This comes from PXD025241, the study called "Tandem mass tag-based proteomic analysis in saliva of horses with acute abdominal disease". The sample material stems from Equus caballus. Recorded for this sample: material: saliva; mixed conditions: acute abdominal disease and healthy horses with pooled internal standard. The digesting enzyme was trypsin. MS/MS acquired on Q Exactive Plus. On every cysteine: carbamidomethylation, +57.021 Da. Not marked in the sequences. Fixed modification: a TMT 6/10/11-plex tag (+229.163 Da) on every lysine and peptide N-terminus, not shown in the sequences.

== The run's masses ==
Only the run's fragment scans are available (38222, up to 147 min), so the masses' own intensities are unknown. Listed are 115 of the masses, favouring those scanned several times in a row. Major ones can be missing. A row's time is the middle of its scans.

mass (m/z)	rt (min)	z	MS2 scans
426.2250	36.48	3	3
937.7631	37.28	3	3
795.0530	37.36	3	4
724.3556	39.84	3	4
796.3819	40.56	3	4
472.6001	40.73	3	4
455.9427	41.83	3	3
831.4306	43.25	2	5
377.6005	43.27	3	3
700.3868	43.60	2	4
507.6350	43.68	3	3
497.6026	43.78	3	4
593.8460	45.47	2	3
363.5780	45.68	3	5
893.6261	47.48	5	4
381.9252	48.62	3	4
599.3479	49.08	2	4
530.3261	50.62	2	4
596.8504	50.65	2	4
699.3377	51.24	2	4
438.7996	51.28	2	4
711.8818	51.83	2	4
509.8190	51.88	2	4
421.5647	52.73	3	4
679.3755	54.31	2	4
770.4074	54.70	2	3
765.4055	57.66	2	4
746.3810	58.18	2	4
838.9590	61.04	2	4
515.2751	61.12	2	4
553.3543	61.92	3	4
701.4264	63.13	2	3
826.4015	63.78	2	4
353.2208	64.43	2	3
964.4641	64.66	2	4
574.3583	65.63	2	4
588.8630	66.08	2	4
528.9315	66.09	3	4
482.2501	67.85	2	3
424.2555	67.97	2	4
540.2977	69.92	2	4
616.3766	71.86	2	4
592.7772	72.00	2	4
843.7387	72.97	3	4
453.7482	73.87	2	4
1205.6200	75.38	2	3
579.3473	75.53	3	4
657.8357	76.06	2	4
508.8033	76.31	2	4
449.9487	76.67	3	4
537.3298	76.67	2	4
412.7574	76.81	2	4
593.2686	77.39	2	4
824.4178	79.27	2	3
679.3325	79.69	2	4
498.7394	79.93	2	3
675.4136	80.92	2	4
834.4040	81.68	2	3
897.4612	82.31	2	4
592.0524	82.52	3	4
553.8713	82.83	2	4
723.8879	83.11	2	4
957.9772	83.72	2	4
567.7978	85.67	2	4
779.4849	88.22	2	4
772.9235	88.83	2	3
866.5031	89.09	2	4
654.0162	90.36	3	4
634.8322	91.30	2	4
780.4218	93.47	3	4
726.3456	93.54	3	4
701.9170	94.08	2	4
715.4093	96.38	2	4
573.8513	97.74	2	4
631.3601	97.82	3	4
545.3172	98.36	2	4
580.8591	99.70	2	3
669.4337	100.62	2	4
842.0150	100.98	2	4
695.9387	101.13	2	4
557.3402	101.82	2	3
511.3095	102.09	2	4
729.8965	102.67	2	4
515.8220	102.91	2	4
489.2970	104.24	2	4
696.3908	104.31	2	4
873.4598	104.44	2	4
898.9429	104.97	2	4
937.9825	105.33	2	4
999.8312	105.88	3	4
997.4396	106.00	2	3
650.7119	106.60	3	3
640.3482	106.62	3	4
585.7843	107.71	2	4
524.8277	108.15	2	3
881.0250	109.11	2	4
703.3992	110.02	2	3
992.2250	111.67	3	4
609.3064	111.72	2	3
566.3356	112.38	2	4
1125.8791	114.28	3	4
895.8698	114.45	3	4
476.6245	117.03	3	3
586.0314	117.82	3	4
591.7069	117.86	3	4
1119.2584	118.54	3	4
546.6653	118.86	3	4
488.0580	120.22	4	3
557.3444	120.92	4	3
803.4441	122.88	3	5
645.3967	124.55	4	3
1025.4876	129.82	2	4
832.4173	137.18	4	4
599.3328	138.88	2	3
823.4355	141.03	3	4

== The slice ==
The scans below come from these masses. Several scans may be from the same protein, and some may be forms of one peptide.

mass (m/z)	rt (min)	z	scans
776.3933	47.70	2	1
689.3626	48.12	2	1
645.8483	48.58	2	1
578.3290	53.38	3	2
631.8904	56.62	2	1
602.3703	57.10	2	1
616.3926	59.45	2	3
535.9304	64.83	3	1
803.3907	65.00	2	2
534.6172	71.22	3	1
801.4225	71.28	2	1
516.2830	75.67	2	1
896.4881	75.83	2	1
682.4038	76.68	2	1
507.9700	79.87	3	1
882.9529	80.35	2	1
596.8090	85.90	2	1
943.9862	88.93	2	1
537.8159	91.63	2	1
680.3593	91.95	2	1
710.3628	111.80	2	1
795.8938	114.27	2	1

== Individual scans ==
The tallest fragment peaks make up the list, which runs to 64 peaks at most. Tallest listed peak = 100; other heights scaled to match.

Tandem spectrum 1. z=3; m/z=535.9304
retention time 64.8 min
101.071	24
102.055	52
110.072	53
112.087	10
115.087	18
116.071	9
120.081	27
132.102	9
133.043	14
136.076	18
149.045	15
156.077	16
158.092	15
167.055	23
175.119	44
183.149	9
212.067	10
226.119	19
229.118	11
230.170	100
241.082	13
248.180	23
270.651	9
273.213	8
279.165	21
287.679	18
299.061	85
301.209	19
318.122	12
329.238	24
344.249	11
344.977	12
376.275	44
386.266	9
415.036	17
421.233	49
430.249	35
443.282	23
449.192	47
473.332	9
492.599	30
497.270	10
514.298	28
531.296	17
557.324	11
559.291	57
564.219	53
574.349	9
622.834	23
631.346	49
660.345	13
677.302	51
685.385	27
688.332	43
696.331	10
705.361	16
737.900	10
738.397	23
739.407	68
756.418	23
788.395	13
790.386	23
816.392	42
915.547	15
Candidate: AEEEQLLDNCR
ID confidence: 99%
Protein: Alpha-2-macroglobulin like 1 (A2ML1, F6YA47)
Peak identities: [(101.071, "imm(Q)"), (102.055, "imm(E)"), (112.087, "imm(R-NH3)"), (133.043, "imm(C(cam))"), (158.092, "y1-NH3"), (175.119, "y1"), (230.170, "tag ion"), (273.213, "a1"), (301.209, "b1"), (318.122, "y2-NH3"), (430.249, "b2"), (449.192, "y3"), (531.296, "a3"), (559.291, "b3"), (564.219, "y4"), (677.302, "y5"), (688.332, "b4"), (788.395, "a5"), (790.386, "y6"), (816.392, "b5")]

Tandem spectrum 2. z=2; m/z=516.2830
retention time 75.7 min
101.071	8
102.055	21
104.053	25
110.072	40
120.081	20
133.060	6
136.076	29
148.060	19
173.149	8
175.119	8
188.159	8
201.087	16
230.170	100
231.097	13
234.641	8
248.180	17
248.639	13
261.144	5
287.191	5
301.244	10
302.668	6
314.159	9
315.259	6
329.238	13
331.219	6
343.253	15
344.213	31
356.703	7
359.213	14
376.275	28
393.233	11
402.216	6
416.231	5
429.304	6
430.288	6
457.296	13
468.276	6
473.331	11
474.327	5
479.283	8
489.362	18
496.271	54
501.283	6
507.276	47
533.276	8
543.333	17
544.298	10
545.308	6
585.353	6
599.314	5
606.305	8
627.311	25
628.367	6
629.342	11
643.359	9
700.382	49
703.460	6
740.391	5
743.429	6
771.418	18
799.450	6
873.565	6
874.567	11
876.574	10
Candidate: NIQDALE
ID confidence: 98%
Protein: Alpha-2-macroglobulin like 1 (A2ML1, F6YA47)
Peak identities: [(101.071, "imm(Q)"), (102.055, "imm(E)"), (148.060, "y1"), (230.170, "tag ion"), (261.144, "y2"), (344.213, "b1"), (429.304, "a2"), (457.296, "b2"), (507.276, "parent-H2O++"), (585.353, "b3"), (700.382, "b4"), (771.418, "b5")]

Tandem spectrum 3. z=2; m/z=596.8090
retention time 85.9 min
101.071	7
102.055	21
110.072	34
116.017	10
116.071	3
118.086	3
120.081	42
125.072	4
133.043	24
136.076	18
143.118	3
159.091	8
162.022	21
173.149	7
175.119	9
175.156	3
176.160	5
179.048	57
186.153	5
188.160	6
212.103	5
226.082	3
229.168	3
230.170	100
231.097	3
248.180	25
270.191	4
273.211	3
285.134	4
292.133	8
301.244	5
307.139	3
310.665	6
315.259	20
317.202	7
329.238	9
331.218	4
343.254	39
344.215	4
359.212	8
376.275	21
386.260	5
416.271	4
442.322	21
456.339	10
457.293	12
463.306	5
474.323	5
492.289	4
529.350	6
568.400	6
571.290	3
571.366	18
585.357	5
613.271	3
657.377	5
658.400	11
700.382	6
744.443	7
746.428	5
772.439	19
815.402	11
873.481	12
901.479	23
Candidate: ILDSNELC
ID confidence: 99%
Protein: Alpha-2-macroglobulin like 1 (A2ML1, F6YA47)
Peak identities: [(102.055, "imm(E)"), (133.043, "imm(C(cam))"), (179.048, "y1"), (230.170, "tag ion"), (292.133, "y2"), (315.259, "a1"), (343.254, "b1"), (456.339, "b2"), (571.366, "b3"), (658.400, "b4"), (744.443, "a5"), (772.439, "b5"), (901.479, "b6")]

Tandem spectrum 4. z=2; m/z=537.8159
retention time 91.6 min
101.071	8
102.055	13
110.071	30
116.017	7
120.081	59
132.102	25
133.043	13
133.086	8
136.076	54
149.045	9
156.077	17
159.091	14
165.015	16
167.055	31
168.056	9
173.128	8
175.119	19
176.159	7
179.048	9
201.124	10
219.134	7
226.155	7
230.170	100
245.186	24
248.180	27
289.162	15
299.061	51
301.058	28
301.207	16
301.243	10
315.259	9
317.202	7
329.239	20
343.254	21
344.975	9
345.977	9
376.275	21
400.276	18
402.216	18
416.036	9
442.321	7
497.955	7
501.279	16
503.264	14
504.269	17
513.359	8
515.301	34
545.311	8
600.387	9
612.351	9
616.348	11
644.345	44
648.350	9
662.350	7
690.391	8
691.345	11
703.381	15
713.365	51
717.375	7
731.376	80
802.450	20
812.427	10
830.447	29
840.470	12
Candidate: AVDESVLL
ID confidence: 99%
Protein: Alpha-2-macroglobulin like 1 (A2ML1, F6YA47)
Peak identities: [(102.055, "imm(E)"), (132.102, "y1"), (230.170, "tag ion"), (245.186, "y2"), (301.207, "b1"), (400.276, "b2"), (515.301, "b3"), (616.348, "a4"), (644.345, "b4"), (703.381, "a5"), (713.365, "b5-H2O"), (731.376, "b5"), (802.450, "a6"), (812.427, "b6-H2O"), (830.447, "b6")]

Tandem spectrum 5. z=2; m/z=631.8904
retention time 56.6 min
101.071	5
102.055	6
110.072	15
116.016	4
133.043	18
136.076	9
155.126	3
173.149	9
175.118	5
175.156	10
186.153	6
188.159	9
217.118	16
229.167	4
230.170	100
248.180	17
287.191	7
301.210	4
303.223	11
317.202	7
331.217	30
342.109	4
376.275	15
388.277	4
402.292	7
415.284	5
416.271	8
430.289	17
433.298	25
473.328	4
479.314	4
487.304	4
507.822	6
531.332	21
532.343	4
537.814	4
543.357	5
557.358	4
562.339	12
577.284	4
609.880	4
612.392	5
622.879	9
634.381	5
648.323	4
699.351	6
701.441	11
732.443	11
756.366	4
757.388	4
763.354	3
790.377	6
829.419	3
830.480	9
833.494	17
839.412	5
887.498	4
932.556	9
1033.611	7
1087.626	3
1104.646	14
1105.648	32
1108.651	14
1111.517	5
Candidate: TVTVAEGK
ID confidence: 98%
Protein: Alpha-2-macroglobulin like 1 (A2ML1, F6YA47)
Peak identities: [(102.055, "imm(E)"), (230.170, "tag ion"), (303.223, "a1"), (331.217, "b1"), (376.275, "y1"), (402.292, "a2"), (415.284, "y2-H2O"), (416.271, "y2-NH3"), (430.289, "b2"), (433.298, "y2"), (531.332, "b3"), (562.339, "y3"), (612.392, "b4-H2O"), (622.879, "parent-H2O++"), (701.441, "b5"), (732.443, "y5"), (830.480, "b6"), (833.494, "y6"), (887.498, "b7"), (932.556, "y7")]

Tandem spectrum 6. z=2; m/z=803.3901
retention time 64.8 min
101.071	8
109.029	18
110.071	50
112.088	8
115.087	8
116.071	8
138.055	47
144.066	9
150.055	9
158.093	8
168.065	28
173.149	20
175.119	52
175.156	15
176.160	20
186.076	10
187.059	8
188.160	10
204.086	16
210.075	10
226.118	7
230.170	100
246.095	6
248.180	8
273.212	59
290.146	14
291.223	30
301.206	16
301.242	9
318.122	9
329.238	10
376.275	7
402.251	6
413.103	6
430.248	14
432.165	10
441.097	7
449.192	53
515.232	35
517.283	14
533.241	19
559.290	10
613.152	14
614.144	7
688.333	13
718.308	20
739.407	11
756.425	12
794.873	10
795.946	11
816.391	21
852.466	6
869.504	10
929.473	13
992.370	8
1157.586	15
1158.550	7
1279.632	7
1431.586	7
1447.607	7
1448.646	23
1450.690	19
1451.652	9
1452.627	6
The same neutral mass as scan 1, in a different charge state and at about the same time. Recurring here: that scan's b1, b2, b3, b4, b5, y1 and y3.
Candidate: AEEEQLLDNCR
ID confidence: 99%
Protein: Alpha-2-macroglobulin like 1 (A2ML1, F6YA47)
Peak identities: [(101.071, "imm(Q)"), (112.088, "imm(R-NH3)"), (158.093, "y1-NH3"), (175.119, "y1"), (230.170, "tag ion"), (273.212, "a1"), (301.206, "b1"), (318.122, "y2-NH3"), (402.251, "a2"), (430.248, "b2"), (432.165, "y3-NH3"), (449.192, "y3"), (559.290, "b3"), (688.333, "b4"), (794.873, "parent-NH3++"), (816.391, "b5"), (929.473, "b6"), (1157.586, "b8")]

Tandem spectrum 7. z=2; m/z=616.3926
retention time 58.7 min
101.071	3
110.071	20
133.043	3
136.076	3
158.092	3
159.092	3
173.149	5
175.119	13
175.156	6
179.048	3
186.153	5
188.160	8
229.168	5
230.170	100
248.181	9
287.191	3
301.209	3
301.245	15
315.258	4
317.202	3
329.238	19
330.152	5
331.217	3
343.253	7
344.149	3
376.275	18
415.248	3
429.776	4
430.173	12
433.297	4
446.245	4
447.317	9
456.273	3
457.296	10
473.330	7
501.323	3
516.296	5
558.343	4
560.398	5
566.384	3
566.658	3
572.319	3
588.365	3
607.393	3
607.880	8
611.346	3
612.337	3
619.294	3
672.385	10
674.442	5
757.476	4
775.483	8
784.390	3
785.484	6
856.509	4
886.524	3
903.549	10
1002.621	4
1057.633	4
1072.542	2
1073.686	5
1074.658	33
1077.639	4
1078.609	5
Candidate: VQTNLAK
ID confidence: 99%
Protein: Alpha-2-macroglobulin like 1 (A2ML1, F6YA47)
Peak identities: [(101.071, "imm(Q)"), (230.170, "tag ion"), (301.245, "a1"), (329.238, "b1"), (376.275, "y1"), (447.317, "y2"), (457.296, "b2"), (558.343, "b3"), (560.398, "y3"), (607.393, "parent-H2O++"), (607.880, "parent-NH3++"), (672.385, "b4"), (674.442, "y4"), (757.476, "y5-H2O"), (775.483, "y5"), (785.484, "b5"), (856.509, "b6"), (886.524, "y6-NH3"), (903.549, "y6")]

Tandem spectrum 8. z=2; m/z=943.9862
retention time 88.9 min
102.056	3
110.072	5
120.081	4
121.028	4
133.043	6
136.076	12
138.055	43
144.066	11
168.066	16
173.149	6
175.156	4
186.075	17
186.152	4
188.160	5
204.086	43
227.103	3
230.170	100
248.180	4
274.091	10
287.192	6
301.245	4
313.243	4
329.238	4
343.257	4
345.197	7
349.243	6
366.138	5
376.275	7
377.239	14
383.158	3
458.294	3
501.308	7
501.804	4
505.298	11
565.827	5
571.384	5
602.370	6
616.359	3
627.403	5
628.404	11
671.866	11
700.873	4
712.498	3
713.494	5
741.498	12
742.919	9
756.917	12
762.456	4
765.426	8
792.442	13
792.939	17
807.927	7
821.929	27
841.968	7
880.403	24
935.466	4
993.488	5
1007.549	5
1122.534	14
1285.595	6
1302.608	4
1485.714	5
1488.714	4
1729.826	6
Candidate: FQMEDLEYKPE
ID confidence: 99%
Protein: Alpha-2-macroglobulin like 1 (A2ML1, F6YA47)
Peak identities: [(102.056, "imm(E)"), (120.081, "imm(F)"), (136.076, "imm(Y)"), (227.103, "y2-H2O"), (230.170, "tag ion"), (349.243, "a1"), (377.239, "b1"), (505.298, "b2"), (602.370, "y3"), (765.426, "y4"), (821.929, "b9++"), (880.403, "b5"), (935.466, "parent-NH3++"), (993.488, "b6"), (1007.549, "y6"), (1122.534, "b7"), (1285.595, "b8")]

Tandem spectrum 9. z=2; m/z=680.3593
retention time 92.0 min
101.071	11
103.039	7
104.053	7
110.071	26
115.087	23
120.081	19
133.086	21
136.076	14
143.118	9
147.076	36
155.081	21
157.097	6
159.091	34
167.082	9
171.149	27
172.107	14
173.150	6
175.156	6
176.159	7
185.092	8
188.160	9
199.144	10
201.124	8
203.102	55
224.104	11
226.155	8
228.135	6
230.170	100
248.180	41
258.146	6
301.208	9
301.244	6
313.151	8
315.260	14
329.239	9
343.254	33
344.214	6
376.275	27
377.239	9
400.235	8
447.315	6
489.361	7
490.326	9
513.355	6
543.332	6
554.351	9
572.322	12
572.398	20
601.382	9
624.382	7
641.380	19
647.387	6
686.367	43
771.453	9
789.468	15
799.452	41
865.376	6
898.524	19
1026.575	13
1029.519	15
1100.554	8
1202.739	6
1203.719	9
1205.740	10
Candidate: NLDNLVQMPS
ID confidence: 99%
Protein: Alpha-2-macroglobulin like 1 (A2ML1, F6YA47)
Peak identities: [(101.071, "imm(Q)"), (104.053, "imm(M)"), (185.092, "y2-H2O"), (203.102, "y2"), (230.170, "tag ion"), (344.214, "b1"), (572.322, "b3"), (686.367, "b4"), (771.453, "a5"), (799.452, "b5"), (898.524, "b6"), (1026.575, "b7")]

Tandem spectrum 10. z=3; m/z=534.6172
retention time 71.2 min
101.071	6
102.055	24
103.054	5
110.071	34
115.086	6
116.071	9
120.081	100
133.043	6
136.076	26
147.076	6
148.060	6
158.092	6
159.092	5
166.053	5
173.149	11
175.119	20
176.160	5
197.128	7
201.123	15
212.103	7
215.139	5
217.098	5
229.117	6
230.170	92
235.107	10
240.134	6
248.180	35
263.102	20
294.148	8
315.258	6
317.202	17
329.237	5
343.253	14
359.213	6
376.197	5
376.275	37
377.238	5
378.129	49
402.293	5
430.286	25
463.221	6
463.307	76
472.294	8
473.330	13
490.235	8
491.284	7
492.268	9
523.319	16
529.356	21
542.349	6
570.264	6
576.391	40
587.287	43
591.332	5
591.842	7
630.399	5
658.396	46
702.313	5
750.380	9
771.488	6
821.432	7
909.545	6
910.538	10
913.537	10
Candidate: SIVELEDPNSNR
ID confidence: 99%
Protein: Alpha-2-macroglobulin like 1 (A2ML1, F6YA47)
Peak identities: [(102.055, "imm(E)"), (158.092, "y1-NH3"), (175.119, "y1"), (230.170, "tag ion"), (294.148, "y5++"), (317.202, "b1"), (376.197, "y3"), (402.293, "a2"), (430.286, "b2"), (490.235, "y4"), (529.356, "b3"), (570.264, "y5-NH3"), (587.287, "y5"), (630.399, "a4"), (658.396, "b4"), (702.313, "y6"), (771.488, "b5")]

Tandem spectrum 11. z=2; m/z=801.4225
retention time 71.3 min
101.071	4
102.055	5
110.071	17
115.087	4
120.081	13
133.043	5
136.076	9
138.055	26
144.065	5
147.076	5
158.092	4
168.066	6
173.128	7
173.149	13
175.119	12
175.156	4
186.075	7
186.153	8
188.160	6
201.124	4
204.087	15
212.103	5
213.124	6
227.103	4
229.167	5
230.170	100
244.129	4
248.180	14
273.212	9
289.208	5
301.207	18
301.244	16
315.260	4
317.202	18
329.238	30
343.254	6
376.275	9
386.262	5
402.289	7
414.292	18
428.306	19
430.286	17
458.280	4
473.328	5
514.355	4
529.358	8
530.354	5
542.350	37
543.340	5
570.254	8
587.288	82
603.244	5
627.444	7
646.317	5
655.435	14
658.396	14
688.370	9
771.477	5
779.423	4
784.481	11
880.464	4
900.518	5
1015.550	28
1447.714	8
Same neutral mass as scan 10, at another charge and at about the same time. Recurring here: scan 10's b1, b2, b3, b4, b5, y1 and y5.
Candidate: SIVELEDPNSNR
ID confidence: 99%
Protein: Alpha-2-macroglobulin like 1 (A2ML1, F6YA47)
Peak identities: [(102.055, "imm(E)"), (158.092, "y1-NH3"), (175.119, "y1"), (230.170, "tag ion"), (289.208, "a1"), (317.202, "b1"), (402.289, "a2"), (430.286, "b2"), (529.358, "b3"), (587.288, "y5"), (658.396, "b4"), (771.477, "b5"), (900.518, "b6"), (1015.550, "b7")]

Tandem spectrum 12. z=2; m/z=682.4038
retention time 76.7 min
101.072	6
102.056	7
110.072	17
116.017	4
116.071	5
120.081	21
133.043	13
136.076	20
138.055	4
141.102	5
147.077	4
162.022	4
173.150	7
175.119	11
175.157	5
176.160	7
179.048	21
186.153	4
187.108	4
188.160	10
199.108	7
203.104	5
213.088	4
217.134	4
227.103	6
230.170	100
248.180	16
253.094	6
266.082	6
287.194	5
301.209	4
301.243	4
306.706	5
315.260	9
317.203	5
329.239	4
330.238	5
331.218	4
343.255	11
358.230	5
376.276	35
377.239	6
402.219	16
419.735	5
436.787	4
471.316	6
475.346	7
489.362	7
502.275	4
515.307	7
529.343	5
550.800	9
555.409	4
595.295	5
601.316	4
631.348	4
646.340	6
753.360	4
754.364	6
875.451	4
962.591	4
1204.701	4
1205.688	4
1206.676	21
Candidate: GDIMGTALK
ID confidence: 80%
Protein: Alpha-2-macroglobulin like 1 (A2ML1, F6YA47), if the peptide is right
Peak identities: [(230.170, "tag ion"), (287.194, "b1"), (376.276, "y1"), (402.219, "b2"), (489.362, "y2"), (515.307, "b3"), (646.340, "b4"), (875.451, "b7"), (962.591, "y7")]

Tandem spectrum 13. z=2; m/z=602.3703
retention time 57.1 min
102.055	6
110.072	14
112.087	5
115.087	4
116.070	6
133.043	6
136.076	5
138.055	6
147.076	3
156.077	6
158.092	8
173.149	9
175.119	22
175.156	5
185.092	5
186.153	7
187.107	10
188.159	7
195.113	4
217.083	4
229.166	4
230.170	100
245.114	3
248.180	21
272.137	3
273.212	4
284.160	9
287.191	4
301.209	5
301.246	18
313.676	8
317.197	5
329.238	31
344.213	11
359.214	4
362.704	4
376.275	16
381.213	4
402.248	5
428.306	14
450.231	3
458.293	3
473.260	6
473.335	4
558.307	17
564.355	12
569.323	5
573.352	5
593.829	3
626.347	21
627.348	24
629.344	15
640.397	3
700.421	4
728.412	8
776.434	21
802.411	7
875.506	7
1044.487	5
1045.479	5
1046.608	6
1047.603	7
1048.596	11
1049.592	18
Candidate: VVPDSTK
ID confidence: 95%
Protein: Alpha-2-macroglobulin like 1 (A2ML1, F6YA47)
Peak identities: [(230.170, "tag ion"), (301.246, "a1"), (329.238, "b1"), (376.275, "y1"), (428.306, "b2"), (564.355, "y3"), (776.434, "y5"), (875.506, "y6")]

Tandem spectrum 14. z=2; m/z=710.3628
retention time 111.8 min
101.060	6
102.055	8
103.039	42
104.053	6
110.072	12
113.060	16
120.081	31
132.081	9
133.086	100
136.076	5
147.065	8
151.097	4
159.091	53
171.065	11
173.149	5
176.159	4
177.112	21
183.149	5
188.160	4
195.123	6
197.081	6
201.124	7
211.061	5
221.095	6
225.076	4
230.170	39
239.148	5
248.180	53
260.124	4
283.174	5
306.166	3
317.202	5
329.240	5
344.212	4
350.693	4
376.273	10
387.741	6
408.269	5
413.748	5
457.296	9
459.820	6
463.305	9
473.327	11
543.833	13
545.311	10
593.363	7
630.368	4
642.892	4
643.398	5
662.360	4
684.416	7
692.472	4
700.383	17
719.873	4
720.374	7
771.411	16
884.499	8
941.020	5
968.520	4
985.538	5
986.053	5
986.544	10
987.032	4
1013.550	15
Against scan 2, this peptide measures about 388.16 Da heavier. Shared peaks include that scan's b1, b2, b4 and b5.
Candidate: NIQDALEWMA
ID confidence: 85%
Protein: Alpha-2-macroglobulin like 1 (A2ML1, F6YA47)
Peak identities: [(102.055, "imm(E)"), (104.053, "imm(M)"), (159.091, "imm(W)"), (221.095, "y2"), (230.170, "tag ion"), (344.212, "b1"), (457.296, "b2"), (700.383, "b4"), (771.411, "b5"), (884.499, "b6"), (1013.550, "b7")]

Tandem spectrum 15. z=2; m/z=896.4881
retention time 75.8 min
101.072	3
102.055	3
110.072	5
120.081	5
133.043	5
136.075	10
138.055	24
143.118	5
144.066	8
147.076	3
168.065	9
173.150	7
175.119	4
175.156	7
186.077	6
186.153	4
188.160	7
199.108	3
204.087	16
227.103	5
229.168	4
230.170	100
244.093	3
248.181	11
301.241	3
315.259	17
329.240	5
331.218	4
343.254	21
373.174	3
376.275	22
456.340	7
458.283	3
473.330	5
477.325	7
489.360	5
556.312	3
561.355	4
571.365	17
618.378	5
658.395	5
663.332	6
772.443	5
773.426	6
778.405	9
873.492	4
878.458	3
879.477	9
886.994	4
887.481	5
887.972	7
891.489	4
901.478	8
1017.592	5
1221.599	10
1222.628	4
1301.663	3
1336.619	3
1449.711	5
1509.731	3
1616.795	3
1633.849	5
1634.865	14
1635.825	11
Relative to scan 3, this peptide measures about 599.36 Da heavier. Recurring here: scan 3's b1, b2, b3, b4, b5 and b6. Moved by the same mass: scan 3's y1 to 778.405 (y5 here), y2 to 891.489 (y6 here).
Candidate: ILDSNELCGGQK
ID confidence: 99%
Protein: Alpha-2-macroglobulin like 1 (A2ML1, F6YA47)
Peak identities: [(101.072, "imm(Q)"), (102.055, "imm(E)"), (133.043, "imm(C(cam))"), (230.170, "tag ion"), (315.259, "a1"), (343.254, "b1"), (376.275, "y1"), (456.340, "b2"), (561.355, "y3"), (571.365, "b3"), (618.378, "y4"), (658.395, "b4"), (772.443, "b5"), (778.405, "y5"), (873.492, "a6"), (887.481, "parent-H2O++"), (887.972, "parent-NH3++"), (891.489, "y6"), (901.478, "b6"), (1221.599, "y9"), (1336.619, "y10"), (1449.711, "y11")]

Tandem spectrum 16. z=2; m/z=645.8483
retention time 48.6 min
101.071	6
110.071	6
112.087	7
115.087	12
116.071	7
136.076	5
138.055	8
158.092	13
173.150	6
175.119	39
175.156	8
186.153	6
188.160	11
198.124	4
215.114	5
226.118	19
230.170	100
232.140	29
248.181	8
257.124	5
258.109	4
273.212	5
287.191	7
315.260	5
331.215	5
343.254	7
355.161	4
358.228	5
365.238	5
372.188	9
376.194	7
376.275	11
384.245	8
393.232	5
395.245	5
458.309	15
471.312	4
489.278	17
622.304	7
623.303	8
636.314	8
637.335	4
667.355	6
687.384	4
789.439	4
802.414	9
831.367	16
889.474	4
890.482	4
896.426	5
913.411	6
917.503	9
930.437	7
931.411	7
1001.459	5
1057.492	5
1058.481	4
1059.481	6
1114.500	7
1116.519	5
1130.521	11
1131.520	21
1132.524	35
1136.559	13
Candidate: LQSEDSQVR
ID confidence: 99%
Protein: Alpha-2-macroglobulin like 1 (A2ML1, F6YA47)
Peak identities: [(101.071, "imm(Q)"), (112.087, "imm(R-NH3)"), (158.092, "y1-NH3"), (175.119, "y1"), (230.170, "tag ion"), (315.260, "a1"), (343.254, "b1"), (471.312, "b2"), (489.278, "y4"), (637.335, "parent-NH3++"), (687.384, "b4"), (802.414, "b5"), (931.411, "y8-NH3")]

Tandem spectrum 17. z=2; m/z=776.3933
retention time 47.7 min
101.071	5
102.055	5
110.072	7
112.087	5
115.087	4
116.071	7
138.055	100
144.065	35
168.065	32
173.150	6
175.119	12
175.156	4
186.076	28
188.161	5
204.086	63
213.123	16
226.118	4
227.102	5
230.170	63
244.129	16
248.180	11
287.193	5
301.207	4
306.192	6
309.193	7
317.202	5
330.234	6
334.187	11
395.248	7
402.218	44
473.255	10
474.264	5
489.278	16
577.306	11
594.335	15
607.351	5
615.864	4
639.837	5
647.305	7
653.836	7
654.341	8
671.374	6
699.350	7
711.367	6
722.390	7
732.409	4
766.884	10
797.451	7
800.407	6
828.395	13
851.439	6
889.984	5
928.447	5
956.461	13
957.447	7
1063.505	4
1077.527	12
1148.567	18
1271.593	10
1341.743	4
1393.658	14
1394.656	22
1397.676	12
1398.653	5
Against scan 16, the neutral mass is about 261.09 Da heavier. Shared peaks include that scan's y1 and y4. Shifted by that mass: that scan's b2 to 732.409 (b5 here), b5 to 1063.505 (b8 here).
Candidate: SSSLQSEDSQVR
ID confidence: 75%
Protein: Alpha-2-macroglobulin like 1 (A2ML1, F6YA47), if the peptide is right
Peak identities: [(101.071, "imm(Q)"), (102.055, "imm(E)"), (112.087, "imm(R-NH3)"), (175.119, "y1"), (230.170, "tag ion"), (317.202, "b1"), (473.255, "b3-H2O"), (489.278, "y4"), (732.409, "b5"), (1063.505, "b8")]

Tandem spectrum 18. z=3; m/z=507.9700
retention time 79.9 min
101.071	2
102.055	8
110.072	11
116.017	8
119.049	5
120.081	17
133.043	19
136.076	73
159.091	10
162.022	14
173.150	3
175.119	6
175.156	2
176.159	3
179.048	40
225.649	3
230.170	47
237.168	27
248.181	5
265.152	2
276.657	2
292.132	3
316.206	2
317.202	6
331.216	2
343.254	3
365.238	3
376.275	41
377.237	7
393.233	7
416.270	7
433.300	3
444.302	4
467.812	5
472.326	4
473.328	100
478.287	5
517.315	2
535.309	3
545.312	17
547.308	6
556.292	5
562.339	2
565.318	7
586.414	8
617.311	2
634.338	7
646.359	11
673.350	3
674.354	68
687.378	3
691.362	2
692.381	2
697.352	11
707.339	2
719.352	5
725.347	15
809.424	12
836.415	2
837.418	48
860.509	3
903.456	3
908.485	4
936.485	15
Candidate: SVEEYVLPK
ID confidence: 99%
Protein: Alpha-2-macroglobulin like 1 (A2ML1, F6YA47)
Peak identities: [(102.055, "imm(E)"), (136.076, "imm(Y)"), (230.170, "tag ion"), (237.168, "y2++"), (317.202, "b1"), (376.275, "y1"), (416.270, "b2"), (473.328, "y2"), (517.315, "a3"), (545.312, "b3"), (586.414, "y3"), (646.359, "a4"), (674.354, "b4"), (809.424, "a5"), (837.418, "b5"), (936.485, "b6")]

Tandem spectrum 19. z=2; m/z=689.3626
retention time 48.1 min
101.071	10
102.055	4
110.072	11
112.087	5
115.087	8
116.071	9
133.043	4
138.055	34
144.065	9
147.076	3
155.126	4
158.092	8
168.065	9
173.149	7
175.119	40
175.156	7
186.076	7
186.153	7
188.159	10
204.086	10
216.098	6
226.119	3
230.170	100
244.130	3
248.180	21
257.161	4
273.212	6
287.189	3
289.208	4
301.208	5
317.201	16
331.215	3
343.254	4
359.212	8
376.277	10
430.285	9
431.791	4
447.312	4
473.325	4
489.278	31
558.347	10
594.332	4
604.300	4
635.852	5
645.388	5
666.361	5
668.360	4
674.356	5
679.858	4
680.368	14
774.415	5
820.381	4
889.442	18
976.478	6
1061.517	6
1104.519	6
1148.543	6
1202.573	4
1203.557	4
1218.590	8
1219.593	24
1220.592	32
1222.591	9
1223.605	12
Compared with scan 16, this peptide measures about 87.03 Da heavier. Recurring here: scan 16's y1 and y4. Moved by the same mass: that scan's b1 to 430.285 (b2 here), b2 to 558.347 (b3 here), b4 to 774.415 (b5 here), b5 to 889.442 (b6 here).
Candidate: SLQSEDSQVR
ID confidence: 99%
Protein: Alpha-2-macroglobulin like 1 (A2ML1, F6YA47)
Peak identities: [(101.071, "imm(Q)"), (102.055, "imm(E)"), (112.087, "imm(R-NH3)"), (158.092, "y1-NH3"), (175.119, "y1"), (230.170, "tag ion"), (257.161, "y2-NH3"), (289.208, "a1"), (317.201, "b1"), (430.285, "b2"), (489.278, "y4"), (558.347, "b3"), (604.300, "y5"), (645.388, "b4"), (680.368, "parent-H2O++"), (774.415, "b5"), (820.381, "y7"), (889.442, "b6"), (976.478, "b7"), (1061.517, "y9"), (1104.519, "b8")]

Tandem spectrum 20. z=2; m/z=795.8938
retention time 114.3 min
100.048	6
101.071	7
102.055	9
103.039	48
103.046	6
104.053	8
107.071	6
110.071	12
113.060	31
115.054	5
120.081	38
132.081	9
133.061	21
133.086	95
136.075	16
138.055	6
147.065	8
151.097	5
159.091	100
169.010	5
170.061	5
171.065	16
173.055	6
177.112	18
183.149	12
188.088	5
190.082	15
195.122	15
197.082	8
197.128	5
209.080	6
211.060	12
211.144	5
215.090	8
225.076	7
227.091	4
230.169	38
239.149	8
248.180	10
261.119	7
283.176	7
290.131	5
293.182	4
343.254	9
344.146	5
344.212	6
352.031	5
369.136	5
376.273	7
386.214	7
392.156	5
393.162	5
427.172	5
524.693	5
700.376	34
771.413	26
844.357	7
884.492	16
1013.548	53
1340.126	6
Relative to scan 14, the neutral mass is about 171.06 Da heavier. The peaks in common include scan 14's b1, b4, b5, b6 and b7. Shifted by that mass: that scan's y2 to 392.156 (y4 here).
Candidate: NIQDALEWMAGN
ID confidence: 99%
Protein: Alpha-2-macroglobulin like 1 (A2ML1, F6YA47)
Peak identities: [(101.071, "imm(Q)"), (102.055, "imm(E)"), (104.053, "imm(M)"), (133.061, "y1"), (159.091, "imm(W)"), (173.055, "y2-NH3"), (190.082, "y2"), (230.169, "tag ion"), (261.119, "y3"), (344.212, "b1"), (392.156, "y4"), (700.376, "b4"), (771.413, "b5"), (884.492, "b6"), (1013.548, "b7")]

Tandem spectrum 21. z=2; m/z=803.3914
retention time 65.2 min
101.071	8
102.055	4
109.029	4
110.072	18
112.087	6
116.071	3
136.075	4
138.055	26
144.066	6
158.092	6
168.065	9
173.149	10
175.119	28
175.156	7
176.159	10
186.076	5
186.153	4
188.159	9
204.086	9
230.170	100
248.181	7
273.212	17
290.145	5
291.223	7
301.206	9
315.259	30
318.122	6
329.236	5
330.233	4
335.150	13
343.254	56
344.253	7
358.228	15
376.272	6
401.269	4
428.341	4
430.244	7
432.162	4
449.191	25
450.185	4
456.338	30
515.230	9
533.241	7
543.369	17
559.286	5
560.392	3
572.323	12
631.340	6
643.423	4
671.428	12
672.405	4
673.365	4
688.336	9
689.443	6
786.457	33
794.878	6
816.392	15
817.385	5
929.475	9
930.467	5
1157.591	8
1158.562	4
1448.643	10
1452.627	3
Same neutral mass as scan 1, in a different charge state and at about the same time. Shared peaks include scan 1's b1, b2, b3, b4, b5, y1 and y3.
Candidate: AEEEQLLDNCR
ID confidence: 99%
Protein: Alpha-2-macroglobulin like 1 (A2ML1, F6YA47)
Peak identities: [(101.071, "imm(Q)"), (102.055, "imm(E)"), (112.087, "imm(R-NH3)"), (158.092, "y1-NH3"), (175.119, "y1"), (230.170, "tag ion"), (273.212, "a1"), (301.206, "b1"), (318.122, "y2-NH3"), (335.150, "y2"), (430.244, "b2"), (432.162, "y3-NH3"), (449.191, "y3"), (559.286, "b3"), (688.336, "b4"), (794.878, "parent-NH3++"), (816.392, "b5"), (929.475, "b6"), (1157.591, "b8")]

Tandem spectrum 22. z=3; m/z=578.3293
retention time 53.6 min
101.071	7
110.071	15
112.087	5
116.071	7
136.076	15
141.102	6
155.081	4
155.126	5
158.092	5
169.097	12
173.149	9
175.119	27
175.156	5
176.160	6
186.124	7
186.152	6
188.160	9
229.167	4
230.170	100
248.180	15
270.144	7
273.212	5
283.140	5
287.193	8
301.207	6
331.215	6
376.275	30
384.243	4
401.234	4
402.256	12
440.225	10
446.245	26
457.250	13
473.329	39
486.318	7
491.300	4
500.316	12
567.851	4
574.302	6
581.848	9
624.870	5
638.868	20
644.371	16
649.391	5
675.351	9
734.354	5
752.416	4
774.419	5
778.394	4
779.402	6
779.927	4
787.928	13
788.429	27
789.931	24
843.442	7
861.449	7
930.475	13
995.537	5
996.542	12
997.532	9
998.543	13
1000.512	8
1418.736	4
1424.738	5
Candidate: TDKPVYNPGQR
ID confidence: 99%
Protein: Alpha-2-macroglobulin like 1 (A2ML1, F6YA47)
Peak identities: [(101.071, "imm(Q)"), (112.087, "imm(R-NH3)"), (136.076, "imm(Y)"), (158.092, "y1-NH3"), (175.119, "y1"), (230.170, "tag ion"), (283.140, "PGQ internal"), (331.215, "b1"), (402.256, "b3++"), (440.225, "y4-NH3"), (446.245, "b2"), (457.250, "y4"), (500.316, "b5++"), (581.848, "b6++"), (638.868, "b7++"), (644.371, "y9++"), (734.354, "y6"), (779.927, "b10++"), (930.475, "y8")]

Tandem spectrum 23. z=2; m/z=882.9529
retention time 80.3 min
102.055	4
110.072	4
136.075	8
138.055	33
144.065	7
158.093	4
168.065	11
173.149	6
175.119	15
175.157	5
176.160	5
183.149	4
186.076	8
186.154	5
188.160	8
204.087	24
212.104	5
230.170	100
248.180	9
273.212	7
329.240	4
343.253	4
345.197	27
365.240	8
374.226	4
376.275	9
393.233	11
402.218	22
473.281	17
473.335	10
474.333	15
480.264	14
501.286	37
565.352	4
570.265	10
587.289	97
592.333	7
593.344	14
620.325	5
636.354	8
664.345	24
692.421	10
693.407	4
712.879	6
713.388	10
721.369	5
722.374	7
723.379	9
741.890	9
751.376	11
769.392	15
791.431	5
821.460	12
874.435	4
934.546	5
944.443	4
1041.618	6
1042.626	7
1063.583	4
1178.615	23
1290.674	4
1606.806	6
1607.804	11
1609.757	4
Relative to scan 11, the neutral mass is about 163.06 Da heavier. The peaks in common include scan 11's y1 and y5. Moved by the same mass: scan 11's b1 to 480.264 (b2 here), b2 to 593.344 (b3 here), b3 to 692.421 (b4 here), b4 to 821.460 (b5 here), b5 to 934.546 (b6 here).
Candidate: YSIVELEDPNSNR
ID confidence: 99%
Protein: Alpha-2-macroglobulin like 1 (A2ML1, F6YA47)
Peak identities: [(102.055, "imm(E)"), (136.075, "imm(Y)"), (158.093, "y1-NH3"), (175.119, "y1"), (230.170, "tag ion"), (365.240, "a1"), (393.233, "b1"), (480.264, "b2"), (565.352, "a3"), (570.265, "y5-NH3"), (587.289, "y5"), (593.344, "b3"), (692.421, "b4"), (821.460, "b5"), (874.435, "parent-NH3++"), (934.546, "b6"), (944.443, "y8"), (1063.583, "b7"), (1178.615, "b8")]

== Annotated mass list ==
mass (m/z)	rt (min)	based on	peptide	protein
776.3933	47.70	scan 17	SSSLQSEDSQVR (uncertain)	A2ML1, if the peptide is right
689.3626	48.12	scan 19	SLQSEDSQVR	A2ML1
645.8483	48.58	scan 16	LQSEDSQVR	A2ML1
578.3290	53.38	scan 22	TDKPVYNPGQR	A2ML1
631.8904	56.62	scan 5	TVTVAEGK	A2ML1
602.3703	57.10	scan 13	VVPDSTK	A2ML1
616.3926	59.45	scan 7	VQTNLAK	A2ML1
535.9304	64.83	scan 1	AEEEQLLDNCR	A2ML1
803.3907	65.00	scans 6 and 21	AEEEQLLDNCR	A2ML1
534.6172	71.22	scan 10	SIVELEDPNSNR	A2ML1
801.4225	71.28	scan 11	SIVELEDPNSNR	A2ML1
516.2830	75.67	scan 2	NIQDALE	A2ML1
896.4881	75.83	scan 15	ILDSNELCGGQK	A2ML1
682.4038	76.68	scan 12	GDIMGTALK (uncertain)	A2ML1, if the peptide is right
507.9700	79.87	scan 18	SVEEYVLPK	A2ML1
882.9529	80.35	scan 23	YSIVELEDPNSNR	A2ML1
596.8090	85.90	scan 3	ILDSNELC	A2ML1
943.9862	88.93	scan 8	FQMEDLEYKPE	A2ML1
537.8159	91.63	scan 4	AVDESVLL	A2ML1
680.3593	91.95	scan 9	NLDNLVQMPS	A2ML1
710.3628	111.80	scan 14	NIQDALEWMA	A2ML1
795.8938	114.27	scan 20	NIQDALEWMAGN	A2ML1

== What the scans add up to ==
- Scans 1, 2, 3, 4, 5, 6, 7, 8, 9, 10, 11, 13, 14, 15, 16, 18, 19, 20, 21, 22 and 23: 18 peptides of Alpha-2-macroglobulin like 1 (A2ML1, F6YA47). These scans cover residues 127-137, 156-168, 198-205, 211-219, 271-281, 420-430, 594-601, 724-733, 825-831, 877-888, 940-946, 962-971 and 1061-1072 of its 1459 residues. Scans 12 and 17 may belong here too.